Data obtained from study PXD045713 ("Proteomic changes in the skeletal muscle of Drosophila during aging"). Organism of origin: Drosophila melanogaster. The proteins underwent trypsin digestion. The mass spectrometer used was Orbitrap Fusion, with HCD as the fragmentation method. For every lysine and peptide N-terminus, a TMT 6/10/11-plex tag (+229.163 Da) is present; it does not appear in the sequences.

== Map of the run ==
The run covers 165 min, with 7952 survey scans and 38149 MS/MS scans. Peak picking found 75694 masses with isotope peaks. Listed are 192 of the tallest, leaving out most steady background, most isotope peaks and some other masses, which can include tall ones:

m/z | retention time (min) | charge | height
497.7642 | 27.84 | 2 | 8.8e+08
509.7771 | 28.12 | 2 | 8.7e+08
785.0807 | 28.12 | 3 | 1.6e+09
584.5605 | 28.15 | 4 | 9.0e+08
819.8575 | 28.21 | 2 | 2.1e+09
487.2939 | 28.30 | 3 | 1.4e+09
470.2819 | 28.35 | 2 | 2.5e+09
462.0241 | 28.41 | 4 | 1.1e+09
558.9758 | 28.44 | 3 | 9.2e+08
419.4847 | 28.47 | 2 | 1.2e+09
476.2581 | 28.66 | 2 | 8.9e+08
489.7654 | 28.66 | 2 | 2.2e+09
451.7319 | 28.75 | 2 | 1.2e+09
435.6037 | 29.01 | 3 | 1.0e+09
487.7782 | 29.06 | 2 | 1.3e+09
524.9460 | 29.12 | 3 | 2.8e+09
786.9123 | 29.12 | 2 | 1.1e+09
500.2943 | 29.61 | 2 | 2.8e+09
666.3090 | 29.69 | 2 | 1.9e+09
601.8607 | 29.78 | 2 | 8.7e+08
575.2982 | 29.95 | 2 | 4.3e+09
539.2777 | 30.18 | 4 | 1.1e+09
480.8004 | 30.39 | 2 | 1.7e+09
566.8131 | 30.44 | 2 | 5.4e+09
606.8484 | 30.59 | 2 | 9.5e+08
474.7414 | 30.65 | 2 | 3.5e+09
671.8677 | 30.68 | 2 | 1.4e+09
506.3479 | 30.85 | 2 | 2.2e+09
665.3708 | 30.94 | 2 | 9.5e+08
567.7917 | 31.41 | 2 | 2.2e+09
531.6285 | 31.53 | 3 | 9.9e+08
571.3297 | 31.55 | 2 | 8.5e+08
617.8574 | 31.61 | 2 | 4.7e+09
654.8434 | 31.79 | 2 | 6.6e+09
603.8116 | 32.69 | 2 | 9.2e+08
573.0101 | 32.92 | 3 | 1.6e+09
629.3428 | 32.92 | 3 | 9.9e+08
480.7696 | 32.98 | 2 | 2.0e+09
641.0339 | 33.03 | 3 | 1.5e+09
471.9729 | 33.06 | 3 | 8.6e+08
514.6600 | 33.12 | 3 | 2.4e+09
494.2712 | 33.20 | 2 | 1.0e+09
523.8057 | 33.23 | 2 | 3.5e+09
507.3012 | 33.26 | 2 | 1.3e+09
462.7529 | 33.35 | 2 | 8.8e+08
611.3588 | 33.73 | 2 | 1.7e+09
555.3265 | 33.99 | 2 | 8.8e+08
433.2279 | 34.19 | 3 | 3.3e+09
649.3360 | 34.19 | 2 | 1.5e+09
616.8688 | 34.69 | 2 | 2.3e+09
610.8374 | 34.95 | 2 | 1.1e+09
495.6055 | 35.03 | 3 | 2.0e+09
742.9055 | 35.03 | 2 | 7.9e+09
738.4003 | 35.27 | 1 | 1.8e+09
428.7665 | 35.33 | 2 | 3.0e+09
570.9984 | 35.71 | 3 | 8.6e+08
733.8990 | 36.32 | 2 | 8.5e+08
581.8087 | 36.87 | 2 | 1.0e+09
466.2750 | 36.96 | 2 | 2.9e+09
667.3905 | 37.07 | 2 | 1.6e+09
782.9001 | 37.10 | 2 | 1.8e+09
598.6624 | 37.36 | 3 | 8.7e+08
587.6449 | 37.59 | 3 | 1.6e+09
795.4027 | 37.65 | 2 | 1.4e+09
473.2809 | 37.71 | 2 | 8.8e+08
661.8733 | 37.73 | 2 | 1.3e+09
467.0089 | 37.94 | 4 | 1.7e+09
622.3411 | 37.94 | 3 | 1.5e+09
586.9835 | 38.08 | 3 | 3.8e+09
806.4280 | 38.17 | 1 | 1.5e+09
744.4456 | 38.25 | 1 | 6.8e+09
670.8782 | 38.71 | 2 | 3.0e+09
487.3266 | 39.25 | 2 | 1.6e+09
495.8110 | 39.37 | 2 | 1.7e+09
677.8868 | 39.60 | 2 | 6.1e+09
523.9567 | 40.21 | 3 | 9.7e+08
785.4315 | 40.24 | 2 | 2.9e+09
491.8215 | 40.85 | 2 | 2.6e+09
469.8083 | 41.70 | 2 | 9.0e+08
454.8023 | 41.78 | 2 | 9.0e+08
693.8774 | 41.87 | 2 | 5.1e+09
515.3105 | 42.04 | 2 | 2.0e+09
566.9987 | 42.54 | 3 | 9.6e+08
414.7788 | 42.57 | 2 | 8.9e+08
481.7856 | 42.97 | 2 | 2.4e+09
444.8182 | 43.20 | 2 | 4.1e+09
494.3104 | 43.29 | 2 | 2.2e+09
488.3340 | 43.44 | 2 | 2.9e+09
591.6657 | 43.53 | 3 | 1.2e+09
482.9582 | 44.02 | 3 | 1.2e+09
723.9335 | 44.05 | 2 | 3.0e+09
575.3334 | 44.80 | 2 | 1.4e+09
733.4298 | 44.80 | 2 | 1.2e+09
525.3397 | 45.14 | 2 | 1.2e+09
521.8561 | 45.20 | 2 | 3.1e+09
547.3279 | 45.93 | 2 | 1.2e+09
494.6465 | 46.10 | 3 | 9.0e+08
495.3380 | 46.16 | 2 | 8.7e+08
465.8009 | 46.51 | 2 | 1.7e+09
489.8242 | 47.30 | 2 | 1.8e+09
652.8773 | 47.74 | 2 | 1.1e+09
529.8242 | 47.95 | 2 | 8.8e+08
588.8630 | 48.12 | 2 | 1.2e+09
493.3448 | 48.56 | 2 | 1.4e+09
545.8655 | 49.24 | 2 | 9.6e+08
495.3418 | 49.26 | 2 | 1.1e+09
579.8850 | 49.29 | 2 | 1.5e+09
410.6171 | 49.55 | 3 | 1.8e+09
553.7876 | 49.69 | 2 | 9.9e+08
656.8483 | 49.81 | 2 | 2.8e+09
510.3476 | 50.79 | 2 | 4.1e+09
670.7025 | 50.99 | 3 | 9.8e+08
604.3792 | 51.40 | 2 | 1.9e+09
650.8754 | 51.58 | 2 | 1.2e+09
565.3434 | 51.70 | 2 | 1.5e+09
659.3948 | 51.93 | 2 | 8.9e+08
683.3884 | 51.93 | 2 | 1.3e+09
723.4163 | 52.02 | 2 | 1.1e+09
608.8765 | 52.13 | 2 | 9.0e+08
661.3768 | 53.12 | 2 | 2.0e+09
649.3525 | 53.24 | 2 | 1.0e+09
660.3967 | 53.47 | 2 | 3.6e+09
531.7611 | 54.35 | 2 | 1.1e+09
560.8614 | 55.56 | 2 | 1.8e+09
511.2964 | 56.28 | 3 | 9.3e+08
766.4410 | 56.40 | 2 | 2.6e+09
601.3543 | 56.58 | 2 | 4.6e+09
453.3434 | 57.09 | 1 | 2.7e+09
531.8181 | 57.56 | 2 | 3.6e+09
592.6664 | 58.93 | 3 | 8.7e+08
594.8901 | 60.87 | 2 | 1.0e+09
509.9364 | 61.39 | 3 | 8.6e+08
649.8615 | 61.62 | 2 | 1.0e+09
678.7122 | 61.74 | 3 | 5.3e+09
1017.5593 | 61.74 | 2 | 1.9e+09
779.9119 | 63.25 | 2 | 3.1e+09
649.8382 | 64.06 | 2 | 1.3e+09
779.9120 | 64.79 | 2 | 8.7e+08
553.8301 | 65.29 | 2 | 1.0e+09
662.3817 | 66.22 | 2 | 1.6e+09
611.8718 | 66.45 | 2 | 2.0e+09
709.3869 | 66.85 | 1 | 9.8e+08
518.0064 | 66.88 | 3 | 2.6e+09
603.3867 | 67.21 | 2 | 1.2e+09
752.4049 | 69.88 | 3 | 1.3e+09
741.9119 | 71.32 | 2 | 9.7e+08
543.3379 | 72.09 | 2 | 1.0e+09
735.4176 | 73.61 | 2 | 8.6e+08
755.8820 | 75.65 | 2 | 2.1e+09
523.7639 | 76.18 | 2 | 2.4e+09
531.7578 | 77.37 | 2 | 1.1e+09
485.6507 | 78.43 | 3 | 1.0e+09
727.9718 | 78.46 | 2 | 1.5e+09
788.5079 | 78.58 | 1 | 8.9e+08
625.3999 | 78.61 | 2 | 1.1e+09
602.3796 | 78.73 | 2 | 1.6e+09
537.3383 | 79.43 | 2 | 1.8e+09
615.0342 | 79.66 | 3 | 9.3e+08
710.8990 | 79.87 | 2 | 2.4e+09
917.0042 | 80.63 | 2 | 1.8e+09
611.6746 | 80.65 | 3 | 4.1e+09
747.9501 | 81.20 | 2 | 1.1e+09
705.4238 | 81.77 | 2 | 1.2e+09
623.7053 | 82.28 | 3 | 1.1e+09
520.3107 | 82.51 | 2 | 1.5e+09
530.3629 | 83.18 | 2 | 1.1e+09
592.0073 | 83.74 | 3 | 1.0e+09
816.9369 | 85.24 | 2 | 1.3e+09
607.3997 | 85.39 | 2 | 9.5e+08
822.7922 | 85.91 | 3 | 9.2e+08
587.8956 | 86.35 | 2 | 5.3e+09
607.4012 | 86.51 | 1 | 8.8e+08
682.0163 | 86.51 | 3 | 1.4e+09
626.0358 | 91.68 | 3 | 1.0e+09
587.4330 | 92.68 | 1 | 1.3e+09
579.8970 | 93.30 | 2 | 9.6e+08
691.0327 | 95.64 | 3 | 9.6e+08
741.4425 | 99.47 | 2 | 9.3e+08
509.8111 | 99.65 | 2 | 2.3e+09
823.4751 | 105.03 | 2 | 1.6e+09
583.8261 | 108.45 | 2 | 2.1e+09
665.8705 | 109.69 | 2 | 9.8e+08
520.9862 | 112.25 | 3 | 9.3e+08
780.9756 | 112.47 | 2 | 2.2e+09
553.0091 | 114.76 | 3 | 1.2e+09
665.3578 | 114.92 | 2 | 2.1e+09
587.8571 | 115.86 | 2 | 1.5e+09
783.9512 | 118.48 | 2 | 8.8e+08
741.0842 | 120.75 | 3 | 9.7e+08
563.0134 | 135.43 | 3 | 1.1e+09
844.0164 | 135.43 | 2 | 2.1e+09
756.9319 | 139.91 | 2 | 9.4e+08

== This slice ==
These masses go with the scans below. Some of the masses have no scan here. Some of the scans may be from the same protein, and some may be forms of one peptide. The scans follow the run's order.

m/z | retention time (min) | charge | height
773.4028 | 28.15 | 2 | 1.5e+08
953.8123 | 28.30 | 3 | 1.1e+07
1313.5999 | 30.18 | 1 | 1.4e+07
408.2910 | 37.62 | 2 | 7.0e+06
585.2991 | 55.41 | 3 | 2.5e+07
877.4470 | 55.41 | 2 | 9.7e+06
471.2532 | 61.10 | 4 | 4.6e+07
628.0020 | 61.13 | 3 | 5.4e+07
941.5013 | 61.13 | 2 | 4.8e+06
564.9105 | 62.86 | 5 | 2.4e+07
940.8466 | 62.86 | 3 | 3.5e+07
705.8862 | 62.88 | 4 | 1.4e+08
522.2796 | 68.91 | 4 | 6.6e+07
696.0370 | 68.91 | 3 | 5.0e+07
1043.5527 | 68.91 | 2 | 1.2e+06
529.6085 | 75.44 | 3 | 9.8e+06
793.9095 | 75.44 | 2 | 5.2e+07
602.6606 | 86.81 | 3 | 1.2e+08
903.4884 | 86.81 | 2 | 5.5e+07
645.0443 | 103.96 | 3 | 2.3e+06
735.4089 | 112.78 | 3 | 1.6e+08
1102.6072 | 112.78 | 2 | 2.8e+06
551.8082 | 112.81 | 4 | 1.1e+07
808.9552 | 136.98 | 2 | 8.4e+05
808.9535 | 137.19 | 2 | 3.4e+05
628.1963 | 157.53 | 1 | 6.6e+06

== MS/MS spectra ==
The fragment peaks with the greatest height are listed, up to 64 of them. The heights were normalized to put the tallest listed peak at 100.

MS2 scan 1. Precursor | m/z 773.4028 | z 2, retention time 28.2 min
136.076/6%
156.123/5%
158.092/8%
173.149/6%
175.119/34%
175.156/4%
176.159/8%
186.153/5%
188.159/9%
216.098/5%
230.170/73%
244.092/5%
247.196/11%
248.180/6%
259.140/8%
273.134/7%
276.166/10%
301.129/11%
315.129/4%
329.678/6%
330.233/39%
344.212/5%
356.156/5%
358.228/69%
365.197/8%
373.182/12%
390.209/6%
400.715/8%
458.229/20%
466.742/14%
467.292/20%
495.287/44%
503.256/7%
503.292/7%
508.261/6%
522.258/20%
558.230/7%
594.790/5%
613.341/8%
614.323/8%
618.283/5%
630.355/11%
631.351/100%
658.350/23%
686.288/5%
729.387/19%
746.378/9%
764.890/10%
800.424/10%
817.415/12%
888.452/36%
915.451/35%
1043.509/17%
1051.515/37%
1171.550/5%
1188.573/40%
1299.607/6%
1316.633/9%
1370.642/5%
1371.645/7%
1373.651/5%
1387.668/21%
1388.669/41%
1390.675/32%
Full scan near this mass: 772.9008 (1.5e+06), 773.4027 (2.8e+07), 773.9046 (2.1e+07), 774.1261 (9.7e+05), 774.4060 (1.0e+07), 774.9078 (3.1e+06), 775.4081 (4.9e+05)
Matches:
* QHYAADQINTR	very strong
Protein: Spectrin alpha chain (alpha-Spec, P13395)
Annotated peaks: 136.076 (imm. Y); 158.092 (y(1)-NH3); 175.119 (y(1)); 216.098 (int. NT); 230.170 (whole tag); 244.092 (int. DQ); 259.140 (y(2)-NH3); 273.134 (int. HY-CO); 276.166 (y(2)); 301.129 (int. HY); 315.129 (int. ADQ); 330.233 (a(1)); 358.228 (b(1)); 373.182 (y(3)-NH3); 390.209 (y(3)); 400.715 (b(5)(2+)); 458.229 (b(6)(2+)); 467.292 (a(2)); 495.287 (b(2)); 503.292 (y(4)); 522.258 (b(7)(2+)); 594.790 (y(10)(2+)); 613.341 (y(5)-H2O); 614.323 (y(5)-NH3); 630.355 (a(3)); 631.351 (y(5)); 658.350 (b(3)); 729.387 (b(4)); 746.378 (y(6)); 764.890 (precursor-NH3(2+)); 800.424 (b(5)); 817.415 (y(7)); 888.452 (y(8)); 915.451 (b(6)); 1043.509 (b(7)); 1051.515 (y(9)); 1171.550 (y(10)-NH3); 1188.573 (y(10))

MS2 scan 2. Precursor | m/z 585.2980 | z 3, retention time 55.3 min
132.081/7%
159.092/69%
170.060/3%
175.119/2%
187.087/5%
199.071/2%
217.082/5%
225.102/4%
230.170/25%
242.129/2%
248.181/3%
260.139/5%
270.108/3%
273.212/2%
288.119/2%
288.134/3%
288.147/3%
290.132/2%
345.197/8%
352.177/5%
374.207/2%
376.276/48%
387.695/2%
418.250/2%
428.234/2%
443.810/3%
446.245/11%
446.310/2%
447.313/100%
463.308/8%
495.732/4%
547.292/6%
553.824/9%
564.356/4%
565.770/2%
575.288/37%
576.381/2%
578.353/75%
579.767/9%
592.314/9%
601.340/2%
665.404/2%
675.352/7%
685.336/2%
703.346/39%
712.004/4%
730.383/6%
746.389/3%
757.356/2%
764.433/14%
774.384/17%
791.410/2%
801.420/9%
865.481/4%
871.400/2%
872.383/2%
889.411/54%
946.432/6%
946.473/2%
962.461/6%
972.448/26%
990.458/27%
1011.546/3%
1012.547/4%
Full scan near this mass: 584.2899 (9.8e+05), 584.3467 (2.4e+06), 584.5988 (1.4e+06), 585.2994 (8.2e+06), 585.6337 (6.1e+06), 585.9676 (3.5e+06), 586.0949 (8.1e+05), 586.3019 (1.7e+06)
Matches:
* DTEQADTWMAK	very strong
Protein: Spectrin alpha chain (alpha-Spec, P13395)
Annotated peaks: 159.092 (imm. W); 199.071 (int. DT-H2O); 217.082 (int. DT); 230.170 (whole tag); 260.139 (int. TW-CO); 270.108 (int. ADT-H2O); 288.119 (int. ADT); 288.134 (int. TW); 345.197 (b(1)); 374.207 (y(4)-NH3(2+)); 376.276 (y(1)); 418.250 (a(2)); 428.234 (b(2)-H2O); 446.245 (b(2)); 447.313 (y(2)); 547.292 (a(3)); 575.288 (b(3)); 578.353 (y(3)); 675.352 (a(4)); 685.336 (b(4)-H2O); 703.346 (b(4)); 746.389 (a(5)); 757.356 (b(5)-NH3); 764.433 (y(4)); 774.384 (b(5)); 865.481 (y(5)); 871.400 (b(6)-H2O); 872.383 (b(6)-NH3); 889.411 (b(6)); 962.461 (a(7)); 972.448 (b(7)-H2O); 990.458 (b(7))

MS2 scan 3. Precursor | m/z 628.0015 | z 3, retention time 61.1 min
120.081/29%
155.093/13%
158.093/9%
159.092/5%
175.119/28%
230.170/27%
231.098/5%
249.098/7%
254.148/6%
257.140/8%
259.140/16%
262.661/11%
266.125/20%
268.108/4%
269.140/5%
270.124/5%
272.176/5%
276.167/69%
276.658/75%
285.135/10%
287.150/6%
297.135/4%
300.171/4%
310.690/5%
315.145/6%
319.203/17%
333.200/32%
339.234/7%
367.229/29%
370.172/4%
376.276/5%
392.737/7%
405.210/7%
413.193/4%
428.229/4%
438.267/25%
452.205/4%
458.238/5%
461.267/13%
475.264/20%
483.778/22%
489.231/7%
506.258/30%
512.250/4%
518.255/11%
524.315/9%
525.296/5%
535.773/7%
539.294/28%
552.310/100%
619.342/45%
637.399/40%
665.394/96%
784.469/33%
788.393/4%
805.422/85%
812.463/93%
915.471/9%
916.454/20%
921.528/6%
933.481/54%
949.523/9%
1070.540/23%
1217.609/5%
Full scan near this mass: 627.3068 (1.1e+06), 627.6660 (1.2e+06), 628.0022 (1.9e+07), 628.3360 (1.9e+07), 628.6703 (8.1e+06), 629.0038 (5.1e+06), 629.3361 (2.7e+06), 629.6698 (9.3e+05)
Matches:
* HANLFHQWLTETR	very strong
Protein: Spectrin alpha chain (alpha-Spec, P13395)
Annotated peaks: 120.081 (imm. F); 158.093 (y(1)-NH3); 159.092 (imm. W); 175.119 (y(1)); 230.170 (whole tag); 231.098 (int. TE); 257.140 (int. FH-CO); 259.140 (y(2)-NH3); 266.125 (int. HQ); 272.176 (int. WL-CO); 276.167 (y(2)); 276.658 (b(3)(2+)); 285.135 (int. FH); 287.150 (int. QW-CO); 300.171 (int. WL); 315.145 (int. QW); 333.200 (b(4)(2+)); 339.234 (a(1)); 367.229 (b(1)); 405.210 (y(3)); 413.193 (int. FHQ); 428.229 (int. QWL); 438.267 (b(2)); 452.205 (int. HQW); 458.238 (y(7)-H2O(2+)); 475.264 (b(6)(2+)); 489.231 (y(4)-NH3); 506.258 (y(4)); 524.315 (a(3)); 535.773 (y(8)(2+)); 539.294 (b(7)(2+)); 552.310 (b(3)); 619.342 (y(5)); 637.399 (a(4)); 665.394 (b(4)); 784.469 (a(5)); 788.393 (y(6)-NH3); 805.422 (y(6)); 812.463 (b(5)); 915.471 (y(7)-H2O); 916.454 (y(7)-NH3); 921.528 (a(6)); 933.481 (y(7)); 949.523 (b(6)); 1070.540 (y(8)); 1217.609 (y(9))

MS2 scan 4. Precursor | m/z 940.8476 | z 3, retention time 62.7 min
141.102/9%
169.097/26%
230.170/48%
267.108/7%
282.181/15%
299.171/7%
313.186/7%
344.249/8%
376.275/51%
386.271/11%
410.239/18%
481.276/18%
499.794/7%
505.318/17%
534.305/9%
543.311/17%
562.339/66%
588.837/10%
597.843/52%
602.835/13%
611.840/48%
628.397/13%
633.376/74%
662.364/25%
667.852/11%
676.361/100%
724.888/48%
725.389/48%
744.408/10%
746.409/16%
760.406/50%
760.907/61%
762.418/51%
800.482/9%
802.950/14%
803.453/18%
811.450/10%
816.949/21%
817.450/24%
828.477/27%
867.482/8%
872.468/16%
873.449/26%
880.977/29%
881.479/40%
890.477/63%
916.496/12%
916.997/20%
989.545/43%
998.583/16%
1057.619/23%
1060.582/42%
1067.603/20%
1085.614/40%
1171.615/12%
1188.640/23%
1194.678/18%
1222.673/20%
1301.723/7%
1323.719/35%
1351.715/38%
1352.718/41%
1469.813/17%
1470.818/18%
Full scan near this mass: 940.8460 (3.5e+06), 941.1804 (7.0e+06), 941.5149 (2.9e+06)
Matches:
* RLEAELGSHEPAIQAVQEAGEK	very strong
Protein: Spectrin alpha chain (alpha-Spec, P13395)
Annotated peaks: 141.102 (int. PA-CO); 169.097 (int. PA); 230.170 (whole tag); 267.108 (int. HE); 282.181 (int. PAI); 299.171 (int. QAV); 313.186 (int. AIQ); 376.275 (y(1)); 386.271 (b(1)); 410.239 (int. PAIQ); 481.276 (int. PAIQA); 499.794 (b(7)(2+)); 505.318 (y(2)); 534.305 (b(8)-H2O(2+)); 543.311 (b(8)(2+)); 562.339 (y(3)); 602.835 (b(9)-H2O(2+)); 611.840 (b(9)(2+)); 628.397 (b(3)); 633.376 (y(4)); 667.852 (b(10)-NH3(2+)); 676.361 (b(10)(2+)); 724.888 (b(11)(2+)); 725.389 (b(11)(2+) M+1); 744.408 (y(5)-H2O); 760.406 (b(12)(2+)); 760.907 (b(12)(2+) M+1); 762.418 (y(5)); 800.482 (a(5)); 811.450 (b(5)-NH3); 816.949 (b(13)(2+)); 817.450 (b(13)(2+) M+1); 828.477 (b(5)); 872.468 (y(6)-H2O); 873.449 (y(6)-NH3); 880.977 (b(14)(2+)); 881.479 (b(14)(2+) M+1); 890.477 (y(6)); 916.496 (b(15)(2+)); 916.997 (b(15)(2+) M+1); 989.545 (y(7)); 998.583 (b(7)); 1057.619 (a(8)); 1060.582 (y(8)); 1067.603 (b(8)-H2O); 1085.614 (b(8)); 1171.615 (y(9)-NH3); 1188.640 (y(9)); 1194.678 (a(9)); 1222.673 (b(9)); 1301.723 (y(10)); 1323.719 (a(10)); 1351.715 (b(10)); 1352.718 (b(10) M+1); 1469.813 (y(12)); 1470.818 (y(12) M+1)

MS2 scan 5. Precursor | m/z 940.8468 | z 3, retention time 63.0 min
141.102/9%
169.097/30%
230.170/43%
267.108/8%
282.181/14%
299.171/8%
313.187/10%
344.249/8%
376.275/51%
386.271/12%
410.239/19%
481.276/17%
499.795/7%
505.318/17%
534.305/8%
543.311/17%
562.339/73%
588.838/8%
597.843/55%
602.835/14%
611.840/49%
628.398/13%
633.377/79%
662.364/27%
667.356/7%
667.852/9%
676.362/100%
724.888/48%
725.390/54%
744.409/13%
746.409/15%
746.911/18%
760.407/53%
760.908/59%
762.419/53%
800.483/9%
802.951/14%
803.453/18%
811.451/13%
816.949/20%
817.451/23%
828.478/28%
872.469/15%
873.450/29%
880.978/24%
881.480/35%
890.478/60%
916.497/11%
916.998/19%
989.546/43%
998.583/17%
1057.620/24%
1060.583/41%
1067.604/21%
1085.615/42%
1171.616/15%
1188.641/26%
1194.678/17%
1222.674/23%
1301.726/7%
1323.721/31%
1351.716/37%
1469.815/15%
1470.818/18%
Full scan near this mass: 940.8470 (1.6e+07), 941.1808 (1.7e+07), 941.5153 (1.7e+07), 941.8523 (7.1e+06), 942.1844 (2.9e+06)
Same precursor as scan 4 and at about the same time. The peaks in common include that scan's y(4), y(5), y(6), y(7), y(8), y(9), y(10) and y(12).
Matches:
* RLEAELGSHEPAIQAVQEAGEK	very strong
Protein: Spectrin alpha chain (alpha-Spec, P13395)
Annotated peaks: 141.102 (int. PA-CO); 169.097 (int. PA); 230.170 (whole tag); 267.108 (int. HE); 282.181 (int. PAI); 299.171 (int. QAV); 313.187 (int. AIQ); 376.275 (y(1)); 386.271 (b(1)); 410.239 (int. PAIQ); 481.276 (int. PAIQA); 499.795 (b(7)(2+)); 505.318 (y(2)); 534.305 (b(8)-H2O(2+)); 543.311 (b(8)(2+)); 562.339 (y(3)); 602.835 (b(9)-H2O(2+)); 611.840 (b(9)(2+)); 628.398 (b(3)); 633.377 (y(4)); 667.356 (b(10)-H2O(2+)); 667.852 (b(10)-NH3(2+)); 676.362 (b(10)(2+)); 724.888 (b(11)(2+)); 725.390 (b(11)(2+) M+1); 744.409 (y(5)-H2O); 760.407 (b(12)(2+)); 760.908 (b(12)(2+) M+1); 762.419 (y(5)); 800.483 (a(5)); 811.451 (b(5)-NH3); 816.949 (b(13)(2+)); 817.451 (b(13)(2+) M+1); 828.478 (b(5)); 872.469 (y(6)-H2O); 873.450 (y(6)-NH3); 880.978 (b(14)(2+)); 881.480 (b(14)(2+) M+1); 890.478 (y(6)); 916.497 (b(15)(2+)); 916.998 (b(15)(2+) M+1); 989.546 (y(7)); 998.583 (b(7)); 1057.620 (a(8)); 1060.583 (y(8)); 1067.604 (b(8)-H2O); 1085.615 (b(8)); 1171.616 (y(9)-NH3); 1188.641 (y(9)); 1194.678 (a(9)); 1222.674 (b(9)); 1301.726 (y(10)); 1323.721 (a(10)); 1351.716 (b(10)); 1469.815 (y(12)); 1470.818 (y(12) M+1)

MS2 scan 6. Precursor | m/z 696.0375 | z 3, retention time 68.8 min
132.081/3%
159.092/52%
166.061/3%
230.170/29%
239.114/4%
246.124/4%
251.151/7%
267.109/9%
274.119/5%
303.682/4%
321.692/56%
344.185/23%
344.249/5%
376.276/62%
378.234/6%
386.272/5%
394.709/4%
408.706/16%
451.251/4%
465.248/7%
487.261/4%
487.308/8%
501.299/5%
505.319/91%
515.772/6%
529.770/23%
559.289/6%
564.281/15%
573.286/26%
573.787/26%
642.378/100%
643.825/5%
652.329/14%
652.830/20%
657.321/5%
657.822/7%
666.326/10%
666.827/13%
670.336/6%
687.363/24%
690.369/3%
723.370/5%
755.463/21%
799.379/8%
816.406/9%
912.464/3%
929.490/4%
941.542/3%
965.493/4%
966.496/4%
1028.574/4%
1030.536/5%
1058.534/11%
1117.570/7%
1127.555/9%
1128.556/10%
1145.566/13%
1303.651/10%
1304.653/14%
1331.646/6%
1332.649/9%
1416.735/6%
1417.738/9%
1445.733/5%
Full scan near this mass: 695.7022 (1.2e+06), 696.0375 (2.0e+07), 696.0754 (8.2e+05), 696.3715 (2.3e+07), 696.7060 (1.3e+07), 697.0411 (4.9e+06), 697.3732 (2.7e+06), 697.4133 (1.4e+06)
Matches:
* RDADELESWIHEK	very strong
Protein: Spectrin alpha chain (alpha-Spec, P13395)
Annotated peaks: 159.092 (imm. W); 230.170 (whole tag); 239.114 (int. HE-CO); 246.124 (int. SW-CO); 251.151 (b(2)(2+)); 267.109 (int. HE); 274.119 (int. SW); 321.692 (y(3)(2+)); 344.185 (b(4)(2+)); 376.276 (y(1)); 378.234 (y(4)(2+)); 386.272 (b(1)); 408.706 (b(5)(2+)); 465.248 (b(6)(2+)); 487.308 (y(2)-H2O); 501.299 (b(2)); 505.319 (y(2)); 529.770 (b(7)(2+)); 564.281 (b(8)-H2O(2+)); 573.286 (b(8)(2+)); 573.787 (b(8)(2+) M+1); 642.378 (y(3)); 657.321 (b(9)-H2O(2+)); 657.822 (b(9)-H2O(2+) M+1); 666.326 (b(9)(2+)); 666.827 (b(9)(2+) M+1); 670.336 (b(4)-NH3); 687.363 (b(4)); 690.369 (precursor-NH3(3+)); 755.463 (y(4)); 799.379 (b(5)-NH3); 816.406 (b(5)); 912.464 (b(6)-NH3); 929.490 (b(6)); 941.542 (y(5)); 1028.574 (y(6)); 1030.536 (a(7)); 1058.534 (b(7)); 1117.570 (a(8)); 1127.555 (b(8)-H2O); 1128.556 (b(8)-H2O M+1); 1145.566 (b(8)); 1303.651 (a(9)); 1304.653 (a(9) M+1); 1331.646 (b(9)); 1332.649 (b(9) M+1)

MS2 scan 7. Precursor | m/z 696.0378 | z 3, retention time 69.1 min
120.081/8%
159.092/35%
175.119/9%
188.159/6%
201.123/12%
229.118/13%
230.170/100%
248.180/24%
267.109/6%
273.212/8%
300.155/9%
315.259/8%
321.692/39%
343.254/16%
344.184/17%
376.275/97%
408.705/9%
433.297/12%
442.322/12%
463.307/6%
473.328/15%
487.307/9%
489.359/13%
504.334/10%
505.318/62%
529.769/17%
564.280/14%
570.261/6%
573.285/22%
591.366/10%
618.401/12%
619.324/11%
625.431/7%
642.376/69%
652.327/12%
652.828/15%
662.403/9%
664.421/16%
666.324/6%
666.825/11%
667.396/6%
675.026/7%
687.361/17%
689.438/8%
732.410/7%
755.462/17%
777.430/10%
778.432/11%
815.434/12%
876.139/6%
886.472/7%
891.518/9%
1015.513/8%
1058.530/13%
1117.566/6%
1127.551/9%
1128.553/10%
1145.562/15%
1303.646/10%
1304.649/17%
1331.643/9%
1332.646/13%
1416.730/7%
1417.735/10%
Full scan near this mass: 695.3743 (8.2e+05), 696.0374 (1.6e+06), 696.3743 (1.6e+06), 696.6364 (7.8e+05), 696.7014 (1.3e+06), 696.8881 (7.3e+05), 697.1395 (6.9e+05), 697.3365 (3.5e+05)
Same precursor as scan 6 and at about the same time. Shared peaks include that scan's b(8)(2+), b(9), b(9)(2+), y(1), y(2), y(3), y(3)(2+) and y(4).
Matches:
* RDADELESWIHEK	very strong
Protein: Spectrin alpha chain (alpha-Spec, P13395)
Annotated peaks: 159.092 (imm. W); 230.170 (whole tag); 267.109 (int. HE); 321.692 (y(3)(2+)); 344.184 (b(4)(2+)); 376.275 (y(1)); 408.705 (b(5)(2+)); 487.307 (y(2)-H2O); 505.318 (y(2)); 529.769 (b(7)(2+)); 564.280 (b(8)-H2O(2+)); 573.285 (b(8)(2+)); 642.376 (y(3)); 666.324 (b(9)(2+)); 687.361 (b(4)); 755.462 (y(4)); 1058.530 (b(7)); 1117.566 (a(8)); 1127.551 (b(8)-H2O); 1128.553 (b(8)-H2O M+1); 1145.562 (b(8)); 1303.646 (a(9)); 1331.643 (b(9)); 1332.646 (b(9) M+1)

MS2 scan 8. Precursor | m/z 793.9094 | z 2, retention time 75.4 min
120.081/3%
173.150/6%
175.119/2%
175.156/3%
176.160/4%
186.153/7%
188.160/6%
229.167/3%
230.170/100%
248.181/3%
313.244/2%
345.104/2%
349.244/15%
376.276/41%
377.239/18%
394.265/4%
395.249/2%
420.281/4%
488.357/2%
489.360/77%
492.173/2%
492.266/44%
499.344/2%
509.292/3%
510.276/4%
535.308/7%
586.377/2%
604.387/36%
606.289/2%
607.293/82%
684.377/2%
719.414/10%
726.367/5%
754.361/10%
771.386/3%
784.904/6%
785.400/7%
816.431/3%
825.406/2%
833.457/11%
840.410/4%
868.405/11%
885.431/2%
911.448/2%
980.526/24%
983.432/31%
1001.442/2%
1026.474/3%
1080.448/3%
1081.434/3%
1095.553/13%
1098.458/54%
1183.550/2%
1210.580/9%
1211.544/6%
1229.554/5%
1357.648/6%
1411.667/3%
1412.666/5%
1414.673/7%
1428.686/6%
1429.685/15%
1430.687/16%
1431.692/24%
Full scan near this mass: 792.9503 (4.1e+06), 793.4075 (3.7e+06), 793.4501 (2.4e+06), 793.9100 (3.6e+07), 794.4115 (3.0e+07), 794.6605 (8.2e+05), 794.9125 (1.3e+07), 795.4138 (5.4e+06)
Matches:
* FDDFNDDLK	very strong
Protein: Spectrin alpha chain (alpha-Spec, P13395)
Annotated peaks: 120.081 (imm. F); 230.170 (whole tag); 345.104 (int. NDD); 349.244 (a(1)); 376.276 (y(1)); 377.239 (b(1)); 489.360 (y(2)); 492.173 (int. DDFN); 492.266 (b(2)); 586.377 (y(3)-H2O); 604.387 (y(3)); 607.293 (b(3)); 719.414 (y(4)); 726.367 (a(4)); 754.361 (b(4)); 784.904 (precursor-H2O(2+)); 785.400 (precursor-NH3(2+)); 816.431 (y(5)-NH3); 833.457 (y(5)); 840.410 (a(5)); 868.405 (b(5)); 980.526 (y(6)); 983.432 (b(6)); 1080.448 (b(7)-H2O); 1081.434 (b(7)-NH3); 1095.553 (y(7)); 1098.458 (b(7)); 1183.550 (a(8)); 1210.580 (y(8)); 1211.544 (b(8))

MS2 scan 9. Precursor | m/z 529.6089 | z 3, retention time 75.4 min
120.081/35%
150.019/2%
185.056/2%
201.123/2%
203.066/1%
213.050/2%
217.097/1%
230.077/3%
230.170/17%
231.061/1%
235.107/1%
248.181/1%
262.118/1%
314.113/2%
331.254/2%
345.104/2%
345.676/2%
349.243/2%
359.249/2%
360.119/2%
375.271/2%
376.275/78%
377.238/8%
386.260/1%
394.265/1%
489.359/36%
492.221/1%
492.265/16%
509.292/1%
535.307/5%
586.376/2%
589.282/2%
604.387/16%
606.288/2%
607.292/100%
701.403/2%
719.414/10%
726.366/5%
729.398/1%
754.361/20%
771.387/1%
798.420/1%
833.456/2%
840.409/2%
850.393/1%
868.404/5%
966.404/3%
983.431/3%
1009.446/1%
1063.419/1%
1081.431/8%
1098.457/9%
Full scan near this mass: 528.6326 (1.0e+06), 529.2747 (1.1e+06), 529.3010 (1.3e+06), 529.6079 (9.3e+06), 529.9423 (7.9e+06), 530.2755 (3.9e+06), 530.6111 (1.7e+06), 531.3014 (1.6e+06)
Same neutral mass as scan 8, in a different charge state and at about the same time. The peaks in common include scan 8's b(5), b(6), b(7), y(1), y(2), y(3), y(4) and y(5).
Matches:
* FDDFNDDLK	very strong
Protein: Spectrin alpha chain (alpha-Spec, P13395)
Annotated peaks: 120.081 (imm. F); 203.066 (int. DD-CO); 230.077 (int. ND); 230.170 (whole tag); 231.061 (int. DD); 262.118 (int. FN); 345.104 (int. NDD); 349.243 (a(1)); 359.249 (y(1)-NH3); 376.275 (y(1)); 377.238 (b(1)); 489.359 (y(2)); 492.265 (b(2)); 586.376 (y(3)-H2O); 589.282 (b(3)-H2O); 604.387 (y(3)); 607.292 (b(3)); 701.403 (y(4)-H2O); 719.414 (y(4)); 726.366 (a(4)); 754.361 (b(4)); 833.456 (y(5)); 840.409 (a(5)); 850.393 (b(5)-H2O); 868.404 (b(5)); 966.404 (b(6)-NH3); 983.431 (b(6)); 1081.431 (b(7)-NH3); 1098.457 (b(7))

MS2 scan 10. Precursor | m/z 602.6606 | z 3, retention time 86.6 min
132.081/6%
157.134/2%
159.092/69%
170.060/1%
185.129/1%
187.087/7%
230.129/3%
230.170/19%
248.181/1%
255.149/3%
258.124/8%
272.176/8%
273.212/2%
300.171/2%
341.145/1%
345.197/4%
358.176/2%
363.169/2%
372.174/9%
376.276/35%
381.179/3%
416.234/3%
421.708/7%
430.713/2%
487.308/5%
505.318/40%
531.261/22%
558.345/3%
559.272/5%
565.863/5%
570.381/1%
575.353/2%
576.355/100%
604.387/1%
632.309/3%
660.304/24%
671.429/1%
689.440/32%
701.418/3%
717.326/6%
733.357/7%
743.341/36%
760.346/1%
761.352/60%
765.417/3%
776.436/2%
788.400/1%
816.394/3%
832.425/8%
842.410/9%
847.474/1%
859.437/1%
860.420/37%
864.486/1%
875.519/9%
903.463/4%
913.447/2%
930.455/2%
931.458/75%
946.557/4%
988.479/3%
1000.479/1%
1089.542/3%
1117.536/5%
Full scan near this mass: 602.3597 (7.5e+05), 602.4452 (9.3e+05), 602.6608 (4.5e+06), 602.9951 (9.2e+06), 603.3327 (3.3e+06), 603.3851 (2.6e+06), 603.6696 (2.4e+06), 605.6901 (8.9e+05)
Matches:
* DADETVAWIAEK	very strong
Protein: Spectrin alpha chain (alpha-Spec, P13395)
Annotated peaks: 157.134 (int. IA-CO); 159.092 (imm. W); 185.129 (int. IA); 230.129 (int. AW-CO); 230.170 (whole tag); 258.124 (int. AW); 272.176 (int. WI-CO); 300.171 (int. WI); 345.197 (b(1)); 376.276 (y(1)); 416.234 (b(2)); 487.308 (y(2)-H2O); 505.318 (y(2)); 531.261 (b(3)); 558.345 (y(3)-H2O); 576.355 (y(3)); 632.309 (a(4)); 660.304 (b(4)); 671.429 (y(4)-H2O); 689.440 (y(4)); 733.357 (a(5)); 743.341 (b(5)-H2O); 761.352 (b(5)); 832.425 (a(6)); 842.410 (b(6)-H2O); 860.420 (b(6)); 875.519 (y(5)); 903.463 (a(7)); 913.447 (b(7)-H2O); 931.458 (b(7)); 946.557 (y(6)); 1089.542 (a(8)); 1117.536 (b(8))

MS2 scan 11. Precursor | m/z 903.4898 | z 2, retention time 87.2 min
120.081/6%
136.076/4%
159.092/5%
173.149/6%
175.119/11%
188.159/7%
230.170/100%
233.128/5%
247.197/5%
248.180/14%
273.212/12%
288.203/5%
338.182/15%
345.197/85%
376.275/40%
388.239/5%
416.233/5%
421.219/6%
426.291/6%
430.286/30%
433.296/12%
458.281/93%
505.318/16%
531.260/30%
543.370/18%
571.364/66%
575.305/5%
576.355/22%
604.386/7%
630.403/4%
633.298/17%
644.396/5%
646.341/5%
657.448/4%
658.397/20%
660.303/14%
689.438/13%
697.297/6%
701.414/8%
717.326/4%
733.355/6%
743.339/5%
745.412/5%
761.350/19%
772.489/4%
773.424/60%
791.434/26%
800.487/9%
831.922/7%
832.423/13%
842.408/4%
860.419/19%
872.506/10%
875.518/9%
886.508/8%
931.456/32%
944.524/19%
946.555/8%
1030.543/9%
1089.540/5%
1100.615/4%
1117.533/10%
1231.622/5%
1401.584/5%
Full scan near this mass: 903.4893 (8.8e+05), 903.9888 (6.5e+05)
The same neutral mass as scan 10, in a different charge state. The peaks in common include that scan's b(7), b(8), y(1), y(2), y(3), y(4), y(5) and y(6).
Matches:
* DADETVAWIAEK	very strong
Protein: Spectrin alpha chain (alpha-Spec, P13395)
Annotated peaks: 159.092 (imm. W); 230.170 (whole tag); 345.197 (b(1)); 376.275 (y(1)); 388.239 (a(2)); 416.233 (b(2)); 505.318 (y(2)); 531.260 (b(3)); 576.355 (y(3)); 660.303 (b(4)); 689.438 (y(4)); 733.355 (a(5)); 743.339 (b(5)-H2O); 761.350 (b(5)); 832.423 (a(6)); 842.408 (b(6)-H2O); 860.419 (b(6)); 875.518 (y(5)); 931.456 (b(7)); 946.555 (y(6)); 1089.540 (a(8)); 1117.533 (b(8))

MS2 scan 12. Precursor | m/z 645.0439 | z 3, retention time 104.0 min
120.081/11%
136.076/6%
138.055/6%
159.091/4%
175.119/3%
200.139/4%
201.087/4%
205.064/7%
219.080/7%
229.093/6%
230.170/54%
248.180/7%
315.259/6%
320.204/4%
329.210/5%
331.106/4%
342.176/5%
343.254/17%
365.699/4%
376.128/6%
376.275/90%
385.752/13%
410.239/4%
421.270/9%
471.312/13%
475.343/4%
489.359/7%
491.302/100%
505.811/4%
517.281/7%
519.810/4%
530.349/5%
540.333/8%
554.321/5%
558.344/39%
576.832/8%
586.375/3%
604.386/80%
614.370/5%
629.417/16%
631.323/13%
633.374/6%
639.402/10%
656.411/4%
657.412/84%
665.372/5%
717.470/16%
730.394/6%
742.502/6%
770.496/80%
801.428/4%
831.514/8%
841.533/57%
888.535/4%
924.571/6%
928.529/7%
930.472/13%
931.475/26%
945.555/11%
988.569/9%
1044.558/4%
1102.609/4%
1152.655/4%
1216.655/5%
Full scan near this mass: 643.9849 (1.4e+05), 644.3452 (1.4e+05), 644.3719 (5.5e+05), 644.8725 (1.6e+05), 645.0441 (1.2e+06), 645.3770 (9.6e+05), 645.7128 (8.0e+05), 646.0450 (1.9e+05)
Matches:
* IQSVLAM(ox)GGNLIDK	very strong
Protein: Spectrin alpha chain (alpha-Spec, P13395)
Annotated peaks: 205.064 (int. M(ox)G); 219.080 (int. AM(ox)); 229.093 (int. GGN); 230.170 (whole tag); 315.259 (a(1)); 342.176 (int. GGNL); 343.254 (b(1)); 376.128 (int. M(ox)GGN); 376.275 (y(1)); 471.312 (b(2)); 491.302 (y(2)); 530.349 (a(3)); 540.333 (b(3)-H2O); 558.344 (b(3)); 586.375 (y(3)-H2O); 604.386 (y(3)); 629.417 (a(4)); 639.402 (b(4)-H2O); 657.412 (b(4)); 717.470 (y(4)); 742.502 (a(5)); 770.496 (b(5)); 831.514 (y(5)); 841.533 (b(6)); 888.535 (y(6)); 924.571 (b(7)-CH4SO); 928.529 (y(7)-NH3); 945.555 (y(7)); 988.569 (b(7)); 1102.609 (b(9)); 1152.655 (b(10)-CH4SO); 1216.655 (b(10))

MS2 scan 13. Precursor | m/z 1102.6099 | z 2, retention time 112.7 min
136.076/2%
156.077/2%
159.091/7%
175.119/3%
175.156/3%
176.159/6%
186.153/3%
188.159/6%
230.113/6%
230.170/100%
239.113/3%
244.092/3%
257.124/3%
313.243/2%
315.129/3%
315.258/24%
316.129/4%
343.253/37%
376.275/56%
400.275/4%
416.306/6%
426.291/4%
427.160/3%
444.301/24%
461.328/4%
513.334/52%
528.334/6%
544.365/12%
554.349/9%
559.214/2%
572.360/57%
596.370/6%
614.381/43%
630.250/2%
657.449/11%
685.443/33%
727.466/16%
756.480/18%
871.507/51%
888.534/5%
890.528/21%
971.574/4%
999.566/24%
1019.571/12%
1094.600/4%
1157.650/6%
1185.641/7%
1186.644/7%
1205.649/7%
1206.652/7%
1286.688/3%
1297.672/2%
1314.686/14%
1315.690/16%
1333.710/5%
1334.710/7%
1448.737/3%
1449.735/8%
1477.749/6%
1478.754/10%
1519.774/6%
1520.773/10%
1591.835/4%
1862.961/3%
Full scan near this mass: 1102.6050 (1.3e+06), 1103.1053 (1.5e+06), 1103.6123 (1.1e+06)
Matches:
* LTQIADQWEYLTHK	very strong
Protein: Spectrin alpha chain (alpha-Spec, P13395)
Annotated peaks: 136.076 (imm. Y); 159.091 (imm. W); 230.113 (int. TQ); 230.170 (whole tag); 239.113 (int. TH); 244.092 (int. DQ); 315.129 (int. ADQ); 315.258 (a(1)); 316.129 (int. WE); 343.253 (b(1)); 376.275 (y(1)); 416.306 (a(2)); 426.291 (b(2)-H2O); 444.301 (b(2)); 513.334 (y(2)); 544.365 (a(3)); 554.349 (b(3)-H2O); 559.214 (int. DQWE); 572.360 (b(3)); 596.370 (y(3)-H2O); 614.381 (y(3)); 657.449 (a(4)); 685.443 (b(4)); 727.466 (y(4)); 756.480 (b(5)); 871.507 (b(6)); 890.528 (y(5)); 971.574 (a(7)); 999.566 (b(7)); 1019.571 (y(6)); 1157.650 (a(8)); 1185.641 (b(8)); 1186.644 (b(8) M+1); 1205.649 (y(7)); 1206.652 (y(7) M+1); 1286.688 (a(9)); 1297.672 (b(9)-NH3); 1314.686 (b(9)); 1315.690 (y(8)-H2O); 1333.710 (y(8)); 1334.710 (y(8) M+1); 1448.737 (y(9)); 1477.749 (b(10)); 1478.754 (b(10) M+1); 1519.774 (y(10)); 1520.773 (y(10) M+1)

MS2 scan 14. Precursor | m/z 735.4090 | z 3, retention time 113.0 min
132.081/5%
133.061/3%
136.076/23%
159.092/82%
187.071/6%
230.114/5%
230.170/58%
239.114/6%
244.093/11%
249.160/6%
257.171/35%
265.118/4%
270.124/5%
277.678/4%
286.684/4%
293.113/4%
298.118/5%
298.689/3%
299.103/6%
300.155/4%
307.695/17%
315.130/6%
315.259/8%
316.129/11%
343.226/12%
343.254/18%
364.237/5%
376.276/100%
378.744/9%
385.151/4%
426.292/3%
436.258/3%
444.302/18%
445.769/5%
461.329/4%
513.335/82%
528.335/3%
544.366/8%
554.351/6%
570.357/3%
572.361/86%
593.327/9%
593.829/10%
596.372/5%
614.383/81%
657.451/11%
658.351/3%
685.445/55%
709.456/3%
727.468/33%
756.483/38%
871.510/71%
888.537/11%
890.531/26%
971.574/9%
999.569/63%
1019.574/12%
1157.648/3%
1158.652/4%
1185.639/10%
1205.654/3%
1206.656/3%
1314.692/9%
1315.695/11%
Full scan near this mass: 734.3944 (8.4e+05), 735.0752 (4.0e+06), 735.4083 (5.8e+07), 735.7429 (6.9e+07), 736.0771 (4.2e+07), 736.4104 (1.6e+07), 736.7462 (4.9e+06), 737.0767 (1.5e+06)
Same neutral mass as scan 13, at another charge and at about the same time. The peaks in common include that scan's b(9), y(1), y(2), y(3), y(4), y(5), y(6) and y(7).
Matches:
* LTQIADQWEYLTHK	very strong
Protein: Spectrin alpha chain (alpha-Spec, P13395)
Annotated peaks: 136.076 (imm. Y); 159.092 (imm. W); 187.071 (int. AD); 230.114 (int. TQ); 230.170 (whole tag); 239.114 (int. TH); 244.093 (int. DQ); 257.171 (y(2)(2+)); 265.118 (int. EY-CO); 293.113 (int. EY); 298.118 (int. WE-H2O); 298.689 (y(3)-H2O(2+)); 300.155 (int. IAD); 307.695 (y(3)(2+)); 315.130 (int. ADQ); 315.259 (a(1)); 316.129 (int. WE); 343.254 (b(1)); 364.237 (y(4)(2+)); 376.276 (y(1)); 426.292 (b(2)-H2O); 444.302 (b(2)); 445.769 (y(5)(2+)); 513.335 (y(2)); 544.366 (a(3)); 554.351 (b(3)-H2O); 572.361 (b(3)); 596.372 (y(3)-H2O); 614.383 (y(3)); 657.451 (a(4)); 658.351 (y(8)-H2O(2+)); 685.445 (b(4)); 709.456 (y(4)-H2O); 727.468 (y(4)); 756.483 (b(5)); 871.510 (b(6)); 890.531 (y(5)); 971.574 (a(7)); 999.569 (b(7)); 1019.574 (y(6)); 1157.648 (a(8)); 1158.652 (a(8) M+1); 1185.639 (b(8)); 1205.654 (y(7)); 1206.656 (y(7) M+1); 1314.692 (b(9)); 1315.695 (y(8)-H2O)

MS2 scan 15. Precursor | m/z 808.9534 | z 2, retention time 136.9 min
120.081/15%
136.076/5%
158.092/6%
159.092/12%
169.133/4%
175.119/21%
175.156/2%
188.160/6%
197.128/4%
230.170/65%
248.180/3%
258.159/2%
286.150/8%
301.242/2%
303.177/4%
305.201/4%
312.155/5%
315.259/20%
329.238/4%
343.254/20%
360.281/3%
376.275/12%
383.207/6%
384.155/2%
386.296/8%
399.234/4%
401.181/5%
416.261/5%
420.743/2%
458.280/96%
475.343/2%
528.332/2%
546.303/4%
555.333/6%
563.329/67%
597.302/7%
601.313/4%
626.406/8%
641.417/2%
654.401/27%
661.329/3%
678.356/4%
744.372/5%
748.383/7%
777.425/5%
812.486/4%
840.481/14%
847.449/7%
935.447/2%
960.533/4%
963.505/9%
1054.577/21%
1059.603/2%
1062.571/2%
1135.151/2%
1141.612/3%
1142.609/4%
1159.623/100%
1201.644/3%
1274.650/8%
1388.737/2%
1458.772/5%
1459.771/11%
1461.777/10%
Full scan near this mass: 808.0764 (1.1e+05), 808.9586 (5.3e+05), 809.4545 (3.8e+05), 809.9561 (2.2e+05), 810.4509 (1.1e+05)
Matches:
* LDPVWVDFLGAR	very strong
Protein: Uncharacterized protein, isoform E (Dm_2L:23546, M9PEM2)
Annotated peaks: 120.081 (imm. F); 158.092 (y(1)-NH3); 159.092 (imm. W); 169.133 (int. PV-CO); 175.119 (y(1)); 197.128 (int. PV); 230.170 (whole tag); 286.150 (y(3)-NH3); 303.177 (y(3)); 312.155 (int. DPV); 315.259 (a(1)); 343.254 (b(1)); 383.207 (int. PVW); 399.234 (y(4)-NH3); 401.181 (int. WVD); 416.261 (y(4)); 458.280 (b(2)); 546.303 (y(5)-NH3); 555.333 (b(3)); 563.329 (y(5)); 597.302 (int. PVWVD); 626.406 (a(4)); 654.401 (b(4)); 661.329 (y(6)-NH3); 678.356 (y(6)); 744.372 (int. PVWVDF); 777.425 (y(7)); 812.486 (a(5)); 840.481 (b(5)); 963.505 (y(8)); 1054.577 (b(7)); 1062.571 (y(9)); 1141.612 (y(10)-H2O); 1142.609 (y(10)-H2O M+1); 1159.623 (y(10)); 1201.644 (b(8)); 1274.650 (y(11))

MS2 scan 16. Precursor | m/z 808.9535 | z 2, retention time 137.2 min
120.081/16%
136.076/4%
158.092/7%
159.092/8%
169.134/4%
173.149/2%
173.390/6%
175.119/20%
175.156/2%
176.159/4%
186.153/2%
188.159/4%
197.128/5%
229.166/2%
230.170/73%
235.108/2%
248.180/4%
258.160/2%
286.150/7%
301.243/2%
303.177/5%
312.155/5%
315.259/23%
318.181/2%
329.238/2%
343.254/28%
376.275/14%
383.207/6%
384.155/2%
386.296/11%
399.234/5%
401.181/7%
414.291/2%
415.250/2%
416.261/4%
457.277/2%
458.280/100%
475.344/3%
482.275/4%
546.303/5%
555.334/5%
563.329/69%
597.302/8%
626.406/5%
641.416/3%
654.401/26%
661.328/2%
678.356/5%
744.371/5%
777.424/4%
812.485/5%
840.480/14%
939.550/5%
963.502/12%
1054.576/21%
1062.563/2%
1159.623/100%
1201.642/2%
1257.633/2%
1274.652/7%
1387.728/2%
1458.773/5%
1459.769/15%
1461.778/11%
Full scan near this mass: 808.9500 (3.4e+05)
The same precursor as scan 15 and at about the same time. The peaks in common include that scan's y(4), y(5), y(6), y(7), y(8), y(9), y(10) and y(11).
Matches:
* LDPVWVDFLGAR	very strong
Protein: Uncharacterized protein, isoform E (Dm_2L:23546, M9PEM2)
Annotated peaks: 120.081 (imm. F); 158.092 (y(1)-NH3); 159.092 (imm. W); 169.134 (int. PV-CO); 175.119 (y(1)); 197.128 (int. PV); 230.170 (whole tag); 286.150 (y(3)-NH3); 303.177 (y(3)); 312.155 (int. DPV); 315.259 (a(1)); 318.181 (int. FLG); 343.254 (b(1)); 383.207 (int. PVW); 399.234 (y(4)-NH3); 401.181 (int. WVD); 416.261 (y(4)); 458.280 (b(2)); 482.275 (int. PVWV); 546.303 (y(5)-NH3); 555.334 (b(3)); 563.329 (y(5)); 597.302 (int. PVWVD); 626.406 (a(4)); 654.401 (b(4)); 661.328 (y(6)-NH3); 678.356 (y(6)); 744.371 (int. PVWVDF); 777.424 (y(7)); 812.485 (a(5)); 840.480 (b(5)); 939.550 (b(6)); 963.502 (y(8)); 1054.576 (b(7)); 1062.563 (y(9)); 1159.623 (y(10)); 1201.642 (b(8)); 1257.633 (y(11)-NH3); 1274.652 (y(11))

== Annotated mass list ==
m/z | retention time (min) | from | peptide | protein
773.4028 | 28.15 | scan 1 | QHYAADQINTR | alpha-Spec
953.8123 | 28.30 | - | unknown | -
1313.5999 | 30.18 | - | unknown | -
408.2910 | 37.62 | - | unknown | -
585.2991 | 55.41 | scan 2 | DTEQADTWMAK | alpha-Spec
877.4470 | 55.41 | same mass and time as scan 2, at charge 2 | DTEQADTWMAK | alpha-Spec
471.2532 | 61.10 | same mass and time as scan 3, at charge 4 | HANLFHQWLTETR | alpha-Spec
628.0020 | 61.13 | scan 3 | HANLFHQWLTETR | alpha-Spec
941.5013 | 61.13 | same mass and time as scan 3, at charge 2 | HANLFHQWLTETR | alpha-Spec
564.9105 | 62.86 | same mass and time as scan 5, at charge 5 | RLEAELGSHEPAIQAVQEAGEK | alpha-Spec
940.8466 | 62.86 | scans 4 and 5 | RLEAELGSHEPAIQAVQEAGEK | alpha-Spec
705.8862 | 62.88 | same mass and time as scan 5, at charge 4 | RLEAELGSHEPAIQAVQEAGEK | alpha-Spec
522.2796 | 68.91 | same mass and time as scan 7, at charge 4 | RDADELESWIHEK | alpha-Spec
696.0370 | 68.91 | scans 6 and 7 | RDADELESWIHEK | alpha-Spec
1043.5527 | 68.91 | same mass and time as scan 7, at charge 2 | RDADELESWIHEK | alpha-Spec
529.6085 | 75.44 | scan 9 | FDDFNDDLK | alpha-Spec
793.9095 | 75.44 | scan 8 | FDDFNDDLK | alpha-Spec
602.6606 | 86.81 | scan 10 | DADETVAWIAEK | alpha-Spec
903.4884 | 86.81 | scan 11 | DADETVAWIAEK | alpha-Spec
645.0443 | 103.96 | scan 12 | IQSVLAM(ox)GGNLIDK | alpha-Spec
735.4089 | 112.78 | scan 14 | LTQIADQWEYLTHK | alpha-Spec
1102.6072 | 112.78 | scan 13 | LTQIADQWEYLTHK | alpha-Spec
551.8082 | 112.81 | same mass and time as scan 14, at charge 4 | LTQIADQWEYLTHK | alpha-Spec
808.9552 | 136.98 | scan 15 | LDPVWVDFLGAR | Uncharacterized protein, isoform E (M9PEM2)
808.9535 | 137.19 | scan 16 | LDPVWVDFLGAR | Uncharacterized protein, isoform E (M9PEM2)
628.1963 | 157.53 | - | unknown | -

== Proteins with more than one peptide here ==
- Scans 1, 2, 3, 4, 5, 6, 7, 8, 9, 10, 11, 12, 13 and 14: 9 peptides of Spectrin alpha chain (alpha-Spec, P13395). These scans cover residues 54-66, 266-277, 478-488, 645-655, 1116-1124, 1554-1567, 1581-1594, 1756-1777 and 2161-2173 of its 2415 residues.